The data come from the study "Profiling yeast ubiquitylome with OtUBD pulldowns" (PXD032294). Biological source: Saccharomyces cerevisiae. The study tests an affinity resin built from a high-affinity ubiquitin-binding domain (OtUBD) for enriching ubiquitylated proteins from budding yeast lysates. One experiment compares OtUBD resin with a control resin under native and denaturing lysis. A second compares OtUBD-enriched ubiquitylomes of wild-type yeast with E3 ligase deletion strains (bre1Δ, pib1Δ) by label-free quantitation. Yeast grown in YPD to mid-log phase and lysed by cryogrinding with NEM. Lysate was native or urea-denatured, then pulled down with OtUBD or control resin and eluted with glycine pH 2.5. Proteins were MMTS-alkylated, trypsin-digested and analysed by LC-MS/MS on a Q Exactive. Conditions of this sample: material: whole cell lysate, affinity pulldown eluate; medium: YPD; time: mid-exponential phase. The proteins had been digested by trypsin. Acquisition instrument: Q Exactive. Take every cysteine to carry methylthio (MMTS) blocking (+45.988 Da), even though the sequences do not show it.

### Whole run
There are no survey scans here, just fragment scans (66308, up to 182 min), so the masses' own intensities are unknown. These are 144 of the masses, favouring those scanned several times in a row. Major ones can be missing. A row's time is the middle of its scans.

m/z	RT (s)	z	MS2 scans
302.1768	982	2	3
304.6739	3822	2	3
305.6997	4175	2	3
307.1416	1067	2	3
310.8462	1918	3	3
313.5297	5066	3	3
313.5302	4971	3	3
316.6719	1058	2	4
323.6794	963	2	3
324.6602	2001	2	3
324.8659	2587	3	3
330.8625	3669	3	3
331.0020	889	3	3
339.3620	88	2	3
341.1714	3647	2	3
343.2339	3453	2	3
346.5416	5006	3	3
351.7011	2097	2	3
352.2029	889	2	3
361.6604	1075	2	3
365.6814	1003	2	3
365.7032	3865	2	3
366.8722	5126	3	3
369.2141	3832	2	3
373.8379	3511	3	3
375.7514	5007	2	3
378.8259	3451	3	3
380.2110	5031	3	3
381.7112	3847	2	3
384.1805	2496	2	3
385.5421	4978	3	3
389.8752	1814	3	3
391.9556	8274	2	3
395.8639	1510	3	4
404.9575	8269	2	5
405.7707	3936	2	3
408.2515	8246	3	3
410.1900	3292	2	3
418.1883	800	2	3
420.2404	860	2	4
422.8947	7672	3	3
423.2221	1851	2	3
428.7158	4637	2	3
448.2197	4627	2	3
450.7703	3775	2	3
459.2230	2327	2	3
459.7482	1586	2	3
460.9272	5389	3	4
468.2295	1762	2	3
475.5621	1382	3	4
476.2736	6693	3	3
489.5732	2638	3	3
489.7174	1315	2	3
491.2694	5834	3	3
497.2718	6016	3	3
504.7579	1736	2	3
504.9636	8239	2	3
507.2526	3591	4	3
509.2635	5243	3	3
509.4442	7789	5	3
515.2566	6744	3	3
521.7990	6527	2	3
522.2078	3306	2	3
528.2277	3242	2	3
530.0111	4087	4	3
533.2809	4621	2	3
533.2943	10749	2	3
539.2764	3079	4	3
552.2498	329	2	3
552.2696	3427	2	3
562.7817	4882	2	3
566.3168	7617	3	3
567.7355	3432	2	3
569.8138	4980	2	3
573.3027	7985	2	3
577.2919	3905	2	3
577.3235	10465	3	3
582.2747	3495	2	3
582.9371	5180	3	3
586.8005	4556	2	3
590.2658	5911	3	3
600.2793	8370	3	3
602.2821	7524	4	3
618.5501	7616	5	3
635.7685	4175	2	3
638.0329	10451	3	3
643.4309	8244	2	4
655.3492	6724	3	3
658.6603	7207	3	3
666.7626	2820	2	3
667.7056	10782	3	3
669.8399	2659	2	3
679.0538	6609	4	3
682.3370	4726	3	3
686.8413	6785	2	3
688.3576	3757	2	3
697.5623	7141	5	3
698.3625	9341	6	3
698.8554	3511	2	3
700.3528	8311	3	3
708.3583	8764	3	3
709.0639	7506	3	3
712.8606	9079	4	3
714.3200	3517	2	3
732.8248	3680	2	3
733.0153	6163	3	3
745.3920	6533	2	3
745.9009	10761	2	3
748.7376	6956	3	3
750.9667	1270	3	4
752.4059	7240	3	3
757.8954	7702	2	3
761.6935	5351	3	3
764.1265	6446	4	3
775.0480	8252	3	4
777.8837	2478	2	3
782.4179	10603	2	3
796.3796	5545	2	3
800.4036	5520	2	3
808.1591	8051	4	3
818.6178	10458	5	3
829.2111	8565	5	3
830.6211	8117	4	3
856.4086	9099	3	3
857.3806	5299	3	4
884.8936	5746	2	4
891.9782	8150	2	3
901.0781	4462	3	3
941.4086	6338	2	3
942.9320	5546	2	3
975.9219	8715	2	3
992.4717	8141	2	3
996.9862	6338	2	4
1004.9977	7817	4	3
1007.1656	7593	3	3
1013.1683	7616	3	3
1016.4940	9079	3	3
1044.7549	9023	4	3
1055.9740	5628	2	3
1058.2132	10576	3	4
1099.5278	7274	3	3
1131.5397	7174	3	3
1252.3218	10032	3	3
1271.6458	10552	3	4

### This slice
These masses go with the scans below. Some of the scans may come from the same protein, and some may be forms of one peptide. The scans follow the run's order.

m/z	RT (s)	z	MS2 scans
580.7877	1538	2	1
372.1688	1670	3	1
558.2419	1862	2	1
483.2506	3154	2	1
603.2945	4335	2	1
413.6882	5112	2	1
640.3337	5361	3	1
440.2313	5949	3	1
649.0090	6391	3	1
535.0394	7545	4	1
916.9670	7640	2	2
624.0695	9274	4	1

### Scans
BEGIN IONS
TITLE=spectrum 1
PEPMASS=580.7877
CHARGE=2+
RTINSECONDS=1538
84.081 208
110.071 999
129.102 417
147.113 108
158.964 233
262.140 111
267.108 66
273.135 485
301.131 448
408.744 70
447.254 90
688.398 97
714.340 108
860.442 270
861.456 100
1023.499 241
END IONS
Ranking:
1. HYGDLQGKDK - 99%
Peak labels: 147.11 y1 +K | 262.14 y2 +D | 447.25 y4 +GK | 688.40 y6 +LQ | 860.44 y8 +GD | 1023.50 y9 +Y | 301.13 b2 +HY | 129.10 y1-H2O | 273.14 a2 | 84.08 immonium K-NH3 | 110.07 immonium H

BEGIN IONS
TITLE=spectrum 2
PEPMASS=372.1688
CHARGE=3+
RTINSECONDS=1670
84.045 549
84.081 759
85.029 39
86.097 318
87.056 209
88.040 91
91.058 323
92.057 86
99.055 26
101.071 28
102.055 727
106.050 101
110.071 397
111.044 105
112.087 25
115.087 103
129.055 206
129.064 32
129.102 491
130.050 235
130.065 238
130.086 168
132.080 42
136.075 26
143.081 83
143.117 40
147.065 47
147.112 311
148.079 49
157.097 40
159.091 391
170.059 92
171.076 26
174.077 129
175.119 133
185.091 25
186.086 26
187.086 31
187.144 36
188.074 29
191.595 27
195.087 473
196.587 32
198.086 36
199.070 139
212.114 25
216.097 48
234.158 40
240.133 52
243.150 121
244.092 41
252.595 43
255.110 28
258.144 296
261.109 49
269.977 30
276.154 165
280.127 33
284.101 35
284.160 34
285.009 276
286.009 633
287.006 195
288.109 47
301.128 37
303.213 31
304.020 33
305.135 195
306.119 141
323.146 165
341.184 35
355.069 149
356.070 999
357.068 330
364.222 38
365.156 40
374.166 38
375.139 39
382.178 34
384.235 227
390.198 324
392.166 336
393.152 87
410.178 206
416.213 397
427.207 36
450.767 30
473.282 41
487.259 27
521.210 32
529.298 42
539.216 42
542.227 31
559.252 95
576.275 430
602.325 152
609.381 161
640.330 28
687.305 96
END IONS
Ranking:
1. HGQSEWNEK - 99%
Peak labels: 147.11 y1 +K | 276.15 y2 +E | 390.20 y3 +N | 576.28 y4 +W | 195.09 b2 +HG | 323.15 b3 +Q | 410.18 b4 +S | 539.22 b5 +E | 129.10 y1-H2O | 130.09 y1-NH3 | 258.14 y2-H2O | 187.09 y3-NH3^2 | 559.25 y4-NH3 | 280.13 y4-NH3^2 | 687.31 y5-H2O | 305.14 b3-H2O | 306.12 b3-NH3 | 392.17 b4-H2O | 393.15 b4-NH3 | 196.59 b4-H2O^2 | 521.21 b5-H2O | 261.11 b5-H2O^2 | 84.05 immonium E-H2O | 84.08 immonium K-NH3 | 87.06 immonium N | 101.07 immonium Q | 102.06 immonium E | 110.07 immonium H | 159.09 immonium W

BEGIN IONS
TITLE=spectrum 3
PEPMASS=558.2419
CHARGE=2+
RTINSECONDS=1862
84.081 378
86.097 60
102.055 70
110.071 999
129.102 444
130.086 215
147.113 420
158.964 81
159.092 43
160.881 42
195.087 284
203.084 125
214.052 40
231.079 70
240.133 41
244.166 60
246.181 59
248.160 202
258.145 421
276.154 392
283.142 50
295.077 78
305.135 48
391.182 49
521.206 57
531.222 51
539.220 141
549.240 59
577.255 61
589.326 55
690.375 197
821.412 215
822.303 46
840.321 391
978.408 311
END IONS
Against scan 2, this peptide measures about 0.98 Da heavier. The peaks in common include scan 2's b2, b5, y1 and y2. Moved by the same mass: that scan's y3 to 391.18, y4 to 577.26.
Ranking:
1. HGQSEWN[+0.9840]EK - 99%
Peak labels: 147.11 y1 +K | 276.15 y2 +E | 391.18 y3 +N[+0.9840] | 577.26 y4 +W | 978.41 y8 | 195.09 b2 +HG | 539.22 b5 +QSE | 840.32 b7 +WN[+0.9840] | 129.10 y1-H2O | 130.09 y1-NH3 | 258.15 y2-H2O | 305.14 b3-H2O | 521.21 b5-H2O | 822.30 b7-H2O | 549.24 prec-H2O^2 | 84.08 immonium K-NH3 | 102.06 immonium E | 110.07 immonium H | 159.09 immonium W

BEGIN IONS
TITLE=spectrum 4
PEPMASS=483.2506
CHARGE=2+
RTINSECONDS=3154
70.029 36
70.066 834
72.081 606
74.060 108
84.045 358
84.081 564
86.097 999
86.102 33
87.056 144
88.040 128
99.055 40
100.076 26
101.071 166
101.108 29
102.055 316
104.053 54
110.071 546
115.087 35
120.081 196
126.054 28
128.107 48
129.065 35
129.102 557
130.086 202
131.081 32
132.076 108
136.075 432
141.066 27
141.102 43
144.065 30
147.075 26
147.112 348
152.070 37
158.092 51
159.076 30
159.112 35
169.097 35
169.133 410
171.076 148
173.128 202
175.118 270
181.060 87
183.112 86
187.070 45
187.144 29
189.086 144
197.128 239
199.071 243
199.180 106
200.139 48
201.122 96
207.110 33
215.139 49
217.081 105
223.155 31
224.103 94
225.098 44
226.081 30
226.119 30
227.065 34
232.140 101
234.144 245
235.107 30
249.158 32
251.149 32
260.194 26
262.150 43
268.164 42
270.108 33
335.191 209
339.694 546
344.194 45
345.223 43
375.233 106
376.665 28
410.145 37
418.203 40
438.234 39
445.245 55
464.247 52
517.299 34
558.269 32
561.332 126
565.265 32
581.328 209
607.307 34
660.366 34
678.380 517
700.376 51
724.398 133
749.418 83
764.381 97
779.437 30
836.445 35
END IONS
Ranking:
1. ESAPVFTSK - 99%
Peak labels: 147.11 y1 +K | 234.14 y2 +S | 335.19 y3 +T | 581.33 y5 +VF | 678.38 y6 +P | 339.69 y6^2 | 749.42 y7 +A | 836.45 y8 +S | 217.08 b2 +ES | 129.10 y1-H2O | 130.09 y1-NH3 | 464.25 y4-H2O | 660.37 y6-H2O | 199.07 b2-H2O | 270.11 b3-H2O | 102.06 a1 | 189.09 a2 | 268.16 APV internal | 344.19 PVF internal | 445.25 PVFT internal | 70.07 immonium P | 72.08 immonium V | 74.06 immonium T | 84.05 immonium E-H2O | 84.08 immonium K-NH3 | 101.11 immonium K | 120.08 immonium F

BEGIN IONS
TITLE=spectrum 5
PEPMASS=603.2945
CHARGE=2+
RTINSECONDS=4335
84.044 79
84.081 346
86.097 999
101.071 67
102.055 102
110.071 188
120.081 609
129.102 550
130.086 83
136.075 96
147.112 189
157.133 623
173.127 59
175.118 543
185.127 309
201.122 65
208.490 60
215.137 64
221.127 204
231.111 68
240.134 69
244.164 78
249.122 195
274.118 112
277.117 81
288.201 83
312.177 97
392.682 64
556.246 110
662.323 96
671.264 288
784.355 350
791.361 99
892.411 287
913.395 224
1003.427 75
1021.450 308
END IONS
Ranking:
1. ALETENMEIR - 99%
Peak labels: 175.12 y1 +R | 288.20 y2 +I | 662.32 y5 +NME | 791.36 y6 +E | 892.41 y7 +T | 1021.45 y8 +E | 185.13 b2 +AL | 157.13 a2 | 84.04 immonium E-H2O | 86.10 immonium L/I | 102.06 immonium E

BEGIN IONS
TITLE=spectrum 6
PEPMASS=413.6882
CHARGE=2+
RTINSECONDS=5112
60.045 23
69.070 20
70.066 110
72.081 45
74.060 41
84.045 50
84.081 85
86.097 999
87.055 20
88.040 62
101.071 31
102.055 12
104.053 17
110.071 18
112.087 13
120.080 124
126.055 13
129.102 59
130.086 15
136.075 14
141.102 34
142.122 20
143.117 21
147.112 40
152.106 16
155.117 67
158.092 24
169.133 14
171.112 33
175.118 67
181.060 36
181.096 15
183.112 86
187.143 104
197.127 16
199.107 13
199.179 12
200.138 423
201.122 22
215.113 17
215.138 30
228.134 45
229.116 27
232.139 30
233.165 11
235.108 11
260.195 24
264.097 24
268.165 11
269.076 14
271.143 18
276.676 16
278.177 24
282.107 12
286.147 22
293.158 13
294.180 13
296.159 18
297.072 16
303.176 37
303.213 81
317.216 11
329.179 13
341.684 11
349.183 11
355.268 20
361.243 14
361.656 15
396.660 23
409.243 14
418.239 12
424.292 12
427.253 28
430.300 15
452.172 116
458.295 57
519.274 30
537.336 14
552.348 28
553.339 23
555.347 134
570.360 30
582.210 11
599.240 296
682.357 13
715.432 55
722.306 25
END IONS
Ranking:
1. NIFCAGR - 99%
Peak labels: 175.12 y1 +R | 232.14 y2 +G | 303.18 y3 +A | 452.17 y4 +C | 599.24 y5 +F | 228.13 b2 +NI | 158.09 y1-NH3 | 215.11 y2-NH3 | 286.15 y3-NH3 | 582.21 y5-NH3 | 87.06 a1 | 200.14 a2 | 269.08 FC-CO internal | 297.07 FC internal | 86.10 immonium L/I | 112.09 immonium R-NH3 | 120.08 immonium F

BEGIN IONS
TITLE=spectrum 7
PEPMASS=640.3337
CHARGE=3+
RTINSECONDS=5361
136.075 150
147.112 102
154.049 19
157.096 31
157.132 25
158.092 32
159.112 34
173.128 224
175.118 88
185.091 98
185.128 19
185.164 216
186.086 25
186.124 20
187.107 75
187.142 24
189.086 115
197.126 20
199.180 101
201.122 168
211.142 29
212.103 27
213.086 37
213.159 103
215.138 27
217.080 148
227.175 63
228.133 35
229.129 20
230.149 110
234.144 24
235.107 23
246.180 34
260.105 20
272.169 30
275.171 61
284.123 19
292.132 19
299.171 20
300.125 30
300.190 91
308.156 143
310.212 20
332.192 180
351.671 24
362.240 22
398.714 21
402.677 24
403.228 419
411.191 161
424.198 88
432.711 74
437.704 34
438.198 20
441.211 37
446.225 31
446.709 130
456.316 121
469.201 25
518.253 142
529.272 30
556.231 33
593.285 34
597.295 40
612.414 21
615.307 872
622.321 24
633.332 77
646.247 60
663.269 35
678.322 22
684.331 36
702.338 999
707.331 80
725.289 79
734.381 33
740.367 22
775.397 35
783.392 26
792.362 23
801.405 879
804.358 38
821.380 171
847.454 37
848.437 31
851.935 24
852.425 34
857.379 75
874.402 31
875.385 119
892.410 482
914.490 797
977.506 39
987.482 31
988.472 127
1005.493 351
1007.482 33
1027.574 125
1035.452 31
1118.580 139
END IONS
Ranking:
1. TKTDFNNAILVSPDAGGAK - 99%
Peak labels: 147.11 y1 +K | 275.17 y3 +GA | 332.19 y4 +G | 403.23 y5 +A | 518.25 y6 +D | 615.31 y7 +P | 308.16 y7^2 | 702.34 y8 +S | 351.67 y8^2 | 801.41 y9 +V | 914.49 y10 +L | 1027.57 y11 +I | 230.15 b2 +TK | 446.23 b4 +TD | 593.29 b5 +F | 707.33 b6 +N | 821.38 b7 +N | 411.19 b7^2 | 892.41 b8 +A | 446.71 b8^2 | 1005.49 b9 +I | 1118.58 b10 +L | 201.12 y2-NH3 | 597.30 y7-H2O | 684.33 y8-H2O | 783.39 y9-H2O | 157.10 b3-H2O^2 | 402.68 b7-NH3^2 | 874.40 b8-H2O | 875.39 b8-NH3 | 437.70 b8-H2O^2 | 438.20 b8-NH3^2 | 987.48 b9-H2O | 988.47 b9-NH3 | 977.51 a9 | 157.13 AI-CO internal | 158.09 NA-CO internal | 159.11 VS-CO internal | 185.09 SP internal | 185.13 AI internal | 185.16 LV-CO internal | 186.09 NA internal | 187.11 VS internal | 189.09 TD-CO internal | 199.18 IL-CO internal | 213.09 PD internal | 213.16 LV internal | 217.08 TD internal | 227.18 IL internal | 284.12 PDA internal | 299.17 NAI internal | 300.19 LVS internal | 469.20 PDAGGA internal

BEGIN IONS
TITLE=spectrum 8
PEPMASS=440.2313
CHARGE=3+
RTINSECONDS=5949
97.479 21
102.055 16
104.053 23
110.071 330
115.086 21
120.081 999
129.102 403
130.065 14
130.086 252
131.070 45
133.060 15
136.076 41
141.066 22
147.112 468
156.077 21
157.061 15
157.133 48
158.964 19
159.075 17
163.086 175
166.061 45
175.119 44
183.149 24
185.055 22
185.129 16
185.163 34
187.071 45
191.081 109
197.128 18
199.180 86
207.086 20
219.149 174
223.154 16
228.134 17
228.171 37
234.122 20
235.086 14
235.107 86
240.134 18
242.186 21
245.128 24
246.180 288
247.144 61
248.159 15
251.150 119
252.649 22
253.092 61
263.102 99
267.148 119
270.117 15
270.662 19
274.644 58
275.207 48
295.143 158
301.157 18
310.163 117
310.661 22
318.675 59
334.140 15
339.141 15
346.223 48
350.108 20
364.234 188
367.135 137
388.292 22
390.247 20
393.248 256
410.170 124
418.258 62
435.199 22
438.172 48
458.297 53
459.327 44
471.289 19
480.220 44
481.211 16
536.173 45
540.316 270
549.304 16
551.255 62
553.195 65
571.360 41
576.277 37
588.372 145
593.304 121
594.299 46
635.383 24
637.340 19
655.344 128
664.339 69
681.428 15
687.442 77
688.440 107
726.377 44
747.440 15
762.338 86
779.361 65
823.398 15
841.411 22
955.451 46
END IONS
Ranking:
1. LIHNN[+0.9840]ADFFVK - 70%
2. LIHN[+0.9840]NADFFVK - 30%
Peak labels (best match): 147.11 y1 +K | 246.18 y2 +V | 393.25 y3 +F | 197.13 y3^2 | 540.32 y4 +F | 270.66 y4^2 | 655.34 y5 +D | 726.38 y6 +A | 841.41 y7 +N[+0.9840] | 955.45 y8 +N | 364.23 b3 +LIH | 593.30 b5 +NN[+0.9840] | 664.34 b6 +A | 779.36 b7 +D | 129.10 y1-H2O | 130.09 y1-NH3 | 228.17 y2-H2O | 637.34 y5-H2O | 823.40 y7-H2O | 594.30 y10-H2O^2 | 346.22 b3-H2O | 576.28 b5-NH3 | 762.34 b7-NH3 | 199.18 a2 | 159.08 N[+0.9840]A-CO internal | 187.07 N[+0.9840]A internal | 219.15 FV-CO internal | 223.15 IH-CO internal | 235.11 DF-CO internal | 247.14 FV internal | 251.15 IH internal | 263.10 DF internal | 267.15 FF-CO internal | 295.14 FF internal | 334.14 ADF internal | 367.14 HNN[+0.9840] internal | 410.17 DFF internal | 438.17 HNN[+0.9840]A internal | 480.22 IHNN[+0.9840] internal | 110.07 immonium H | 120.08 immonium F

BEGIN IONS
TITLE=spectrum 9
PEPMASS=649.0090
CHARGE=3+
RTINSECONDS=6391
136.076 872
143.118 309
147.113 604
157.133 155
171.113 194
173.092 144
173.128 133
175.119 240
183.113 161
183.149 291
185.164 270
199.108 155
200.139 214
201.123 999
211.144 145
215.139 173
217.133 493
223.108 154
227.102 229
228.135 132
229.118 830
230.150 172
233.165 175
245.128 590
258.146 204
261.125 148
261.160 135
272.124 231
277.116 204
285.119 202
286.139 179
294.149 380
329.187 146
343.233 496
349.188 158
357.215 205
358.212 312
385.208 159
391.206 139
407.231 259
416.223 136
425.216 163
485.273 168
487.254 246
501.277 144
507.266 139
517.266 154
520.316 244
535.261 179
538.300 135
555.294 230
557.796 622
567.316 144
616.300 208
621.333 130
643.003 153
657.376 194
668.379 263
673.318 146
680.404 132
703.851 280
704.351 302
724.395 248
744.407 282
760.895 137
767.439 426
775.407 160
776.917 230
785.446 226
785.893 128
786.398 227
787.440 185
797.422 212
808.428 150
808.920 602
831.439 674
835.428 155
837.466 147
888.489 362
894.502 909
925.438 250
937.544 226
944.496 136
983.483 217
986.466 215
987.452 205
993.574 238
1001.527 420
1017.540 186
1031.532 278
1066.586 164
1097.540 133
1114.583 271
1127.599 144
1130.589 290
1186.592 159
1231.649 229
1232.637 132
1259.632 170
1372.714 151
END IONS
Ranking:
1. EAKPFLEEGISSHLIM[+15.9949]K - 99%
Peak labels: 147.11 y1 +K | 294.15 y2 +M[+15.9949] | 407.23 y3 +I | 520.32 y4 +L | 657.38 y5 +H | 744.41 y6 +S | 831.44 y7 +S | 416.22 y7^2 | 501.28 y9^2 +GI | 1130.59 y10 +E | 1259.63 y11 +E | 1372.71 y12 +L | 808.92 y14^2 +PF | 1114.58 b10 | 557.80 b10^2 | 230.15 y2-CH4SO | 343.23 y3-CH4SO | 680.40 y6-CH4SO | 767.44 y7-CH4SO | 937.54 y9-CH4SO | 1066.59 y10-CH4SO | 776.92 y14-CH4SO^2 | 555.29 b5-H2O | 668.38 b6-H2O | 797.42 b7-H2O | 983.48 b9-H2O | 1097.54 b10-NH3 | 704.35 b13-H2O^2 | 760.90 b14-H2O^2 | 173.09 a2 | 643.00 prec-H2O^3 | 258.15 GIS internal | 358.21 PFL internal | 425.22 ISSH internal | 487.25 PFLE internal | 616.30 PFLEE internal | 673.32 PFLEEG internal

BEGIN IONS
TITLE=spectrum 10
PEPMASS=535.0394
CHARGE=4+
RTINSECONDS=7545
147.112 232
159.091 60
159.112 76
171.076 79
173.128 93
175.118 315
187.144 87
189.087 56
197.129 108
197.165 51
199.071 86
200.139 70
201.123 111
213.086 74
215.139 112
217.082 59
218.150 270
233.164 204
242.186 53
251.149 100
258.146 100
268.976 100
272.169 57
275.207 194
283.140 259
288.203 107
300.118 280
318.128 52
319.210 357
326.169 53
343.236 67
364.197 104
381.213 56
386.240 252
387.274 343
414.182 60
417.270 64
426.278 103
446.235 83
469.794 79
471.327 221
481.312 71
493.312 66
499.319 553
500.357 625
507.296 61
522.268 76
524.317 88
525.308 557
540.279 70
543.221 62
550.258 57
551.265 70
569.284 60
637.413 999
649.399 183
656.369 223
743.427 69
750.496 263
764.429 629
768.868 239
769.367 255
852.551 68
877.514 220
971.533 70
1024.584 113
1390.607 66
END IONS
Ranking:
1. KIPGGAMEESLFIN[+0.9840]GVAFKK - 90%
Peak labels: 147.11 y1 +K | 275.21 y2 +K | 493.31 y4 +AF | 649.40 y6 +GV | 764.43 y7 +N[+0.9840] | 877.51 y8 +I | 1024.58 y9 +F | 242.19 b2 +KI | 524.32 b6 | 507.30 b6-NH3

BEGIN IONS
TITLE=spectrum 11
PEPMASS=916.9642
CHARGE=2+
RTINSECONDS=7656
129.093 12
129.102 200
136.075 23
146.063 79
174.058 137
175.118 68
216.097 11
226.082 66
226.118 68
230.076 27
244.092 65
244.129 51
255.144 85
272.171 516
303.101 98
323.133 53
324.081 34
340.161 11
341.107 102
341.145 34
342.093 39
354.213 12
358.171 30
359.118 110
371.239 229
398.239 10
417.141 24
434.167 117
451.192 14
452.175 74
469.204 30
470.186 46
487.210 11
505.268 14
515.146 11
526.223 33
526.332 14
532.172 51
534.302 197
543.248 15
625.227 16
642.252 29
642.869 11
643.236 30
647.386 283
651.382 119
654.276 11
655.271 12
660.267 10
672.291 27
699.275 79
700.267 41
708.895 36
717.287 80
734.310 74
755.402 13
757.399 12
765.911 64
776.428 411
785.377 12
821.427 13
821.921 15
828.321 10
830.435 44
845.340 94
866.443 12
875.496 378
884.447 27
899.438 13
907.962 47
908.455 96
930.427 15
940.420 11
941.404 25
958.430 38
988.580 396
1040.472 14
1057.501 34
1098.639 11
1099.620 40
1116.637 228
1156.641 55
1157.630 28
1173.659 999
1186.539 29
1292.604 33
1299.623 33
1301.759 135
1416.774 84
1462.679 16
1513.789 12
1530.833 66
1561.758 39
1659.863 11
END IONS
Ranking:
1. [+42.0106]-MENDKGQLVELYVPR - 99%
Peak labels: 175.12 y1 +R | 272.17 y2 +P | 371.24 y3 +V | 534.30 y4 +Y | 647.39 y5 +L | 776.43 y6 +E | 875.50 y7 +V | 988.58 y8 +L | 1116.64 y9 +Q | 1173.66 y10 +G | 1301.76 y11 +K | 651.38 y11^2 | 1416.77 y12 +D | 708.90 y12^2 | 1530.83 y13 +N | 765.91 y13^2 | 1659.86 y14 +E | 830.44 y14^2 | 174.06 b1 +[+42.0106]-M | 303.10 b2 +E | 417.14 b3 +N | 532.17 b4 +D | 660.27 b5 +K | 717.29 b6 +G | 845.34 b7 +Q | 958.43 b8 +L | 1057.50 b9 +V | 1186.54 b10 +E | 1299.62 b11 +L | 1462.68 b12 +Y | 1561.76 b13 +V | 255.14 y2-NH3 | 354.21 y3-NH3 | 1098.64 y9-H2O | 1099.62 y9-NH3 | 1156.64 y10-NH3 | 642.87 y11-NH3^2 | 1513.79 y13-NH3 | 757.40 y13-NH3^2 | 821.43 y14-H2O^2 | 821.92 y14-NH3^2 | 515.15 b4-NH3 | 642.25 b5-H2O | 643.24 b5-NH3 | 699.28 b6-H2O | 700.27 b6-NH3 | 828.32 b7-NH3 | 940.42 b8-H2O | 941.40 b8-NH3 | 1040.47 b9-NH3 | 146.06 a1 | 930.43 a8 | 907.96 prec-H2O^2 | 908.46 prec-NH3^2 | 216.10 EN-CO internal | 226.08 EN-H2O internal | 230.08 ND internal | 244.09 EN internal | 244.13 DK internal | 341.11 END-H2O internal | 358.17 NDK internal | 359.12 END internal | 398.24 GQLV internal | 487.21 ENDK internal | 505.27 VELY internal | 136.08 immonium Y

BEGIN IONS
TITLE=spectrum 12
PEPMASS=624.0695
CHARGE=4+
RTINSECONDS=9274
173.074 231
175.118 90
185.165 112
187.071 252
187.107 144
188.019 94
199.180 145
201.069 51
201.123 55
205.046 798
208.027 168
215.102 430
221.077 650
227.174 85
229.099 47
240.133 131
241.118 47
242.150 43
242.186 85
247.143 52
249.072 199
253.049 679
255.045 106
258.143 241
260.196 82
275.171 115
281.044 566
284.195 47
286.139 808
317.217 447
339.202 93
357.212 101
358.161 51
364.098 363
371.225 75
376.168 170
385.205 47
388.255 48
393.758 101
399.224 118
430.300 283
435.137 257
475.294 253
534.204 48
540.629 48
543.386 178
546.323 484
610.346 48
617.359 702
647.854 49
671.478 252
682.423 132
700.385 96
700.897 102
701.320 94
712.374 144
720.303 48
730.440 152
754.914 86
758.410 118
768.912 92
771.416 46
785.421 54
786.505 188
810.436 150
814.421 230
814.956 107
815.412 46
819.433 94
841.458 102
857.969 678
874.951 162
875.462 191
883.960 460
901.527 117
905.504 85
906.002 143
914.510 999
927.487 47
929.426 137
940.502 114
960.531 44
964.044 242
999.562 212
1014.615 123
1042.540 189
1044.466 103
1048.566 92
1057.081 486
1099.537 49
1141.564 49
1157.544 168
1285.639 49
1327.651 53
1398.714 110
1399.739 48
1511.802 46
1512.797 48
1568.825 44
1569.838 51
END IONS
Ranking:
1. MCVDAVLSLDRNDLDDKLIGIK with an M+1 precursor - 99%
Peak labels: 260.20 y2 +IK | 317.22 y3 +G | 430.30 y4 +I | 543.39 y5 +L | 671.48 y6 +K | 786.51 y7 +D | 393.76 y7^2 | 901.53 y8 +D | 1014.62 y9 +L | 857.97 y15^2 | 914.51 y16^2 +L | 964.04 y17^2 +V | 999.56 y18^2 +A | 1057.08 y19^2 +D | 281.04 b2 +MC | 242.19 y2-H2O | 905.50 y16-H2O^2 | 906.00 y16-NH3^2 | 1048.57 y19-NH3^2 | 253.05 a2 | 284.20 AVL internal | 286.14 VDA internal | 357.21 DKL internal | 364.10 CVD internal | 371.23 AVLS internal | 385.21 VDAV internal | 399.22 DAVL internal | 435.14 CVDA internal

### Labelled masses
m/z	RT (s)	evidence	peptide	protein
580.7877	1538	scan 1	HYGDLQGKDK	GPM1
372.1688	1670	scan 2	HGQSEWNEK	GPM1
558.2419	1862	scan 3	HGQSEWN[+0.9840]EK	GPM1
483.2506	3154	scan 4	ESAPVFTSK	COQ2
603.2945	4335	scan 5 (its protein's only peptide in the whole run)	ALETENMEIR	GRR1 (rests on one peptide)
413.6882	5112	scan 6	NIFCAGR	CCT7
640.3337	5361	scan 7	TKTDFNNAILVSPDAGGAK	PRS2
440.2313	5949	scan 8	LIHNN[+0.9840]ADFFVK (site uncertain)	CCT7
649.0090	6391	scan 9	EAKPFLEEGISSHLIM[+15.9949]K	CCT7
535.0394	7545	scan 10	KIPGGAMEESLFIN[+0.9840]GVAFKK	CCT7
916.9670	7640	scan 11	[+42.0106]-MENDKGQLVELYVPR	RPS21A (or a close relative)
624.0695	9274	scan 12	MCVDAVLSLDRNDLDDKLIGIK with an M+1 precursor	CCT7

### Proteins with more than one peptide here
- Scans 1, 2 and 3: 2 peptides of Phosphoglycerate mutase 1 (GPM1, P00950). These scans cover residues 9-17 and 89-98 of its 247 residues.
- Scans 6, 8, 9, 10 and 12: 5 peptides of T-complex protein 1 subunit eta (CCT7, P42943). These scans cover residues 111-127, 170-222 and 311-317 of its 550 residues.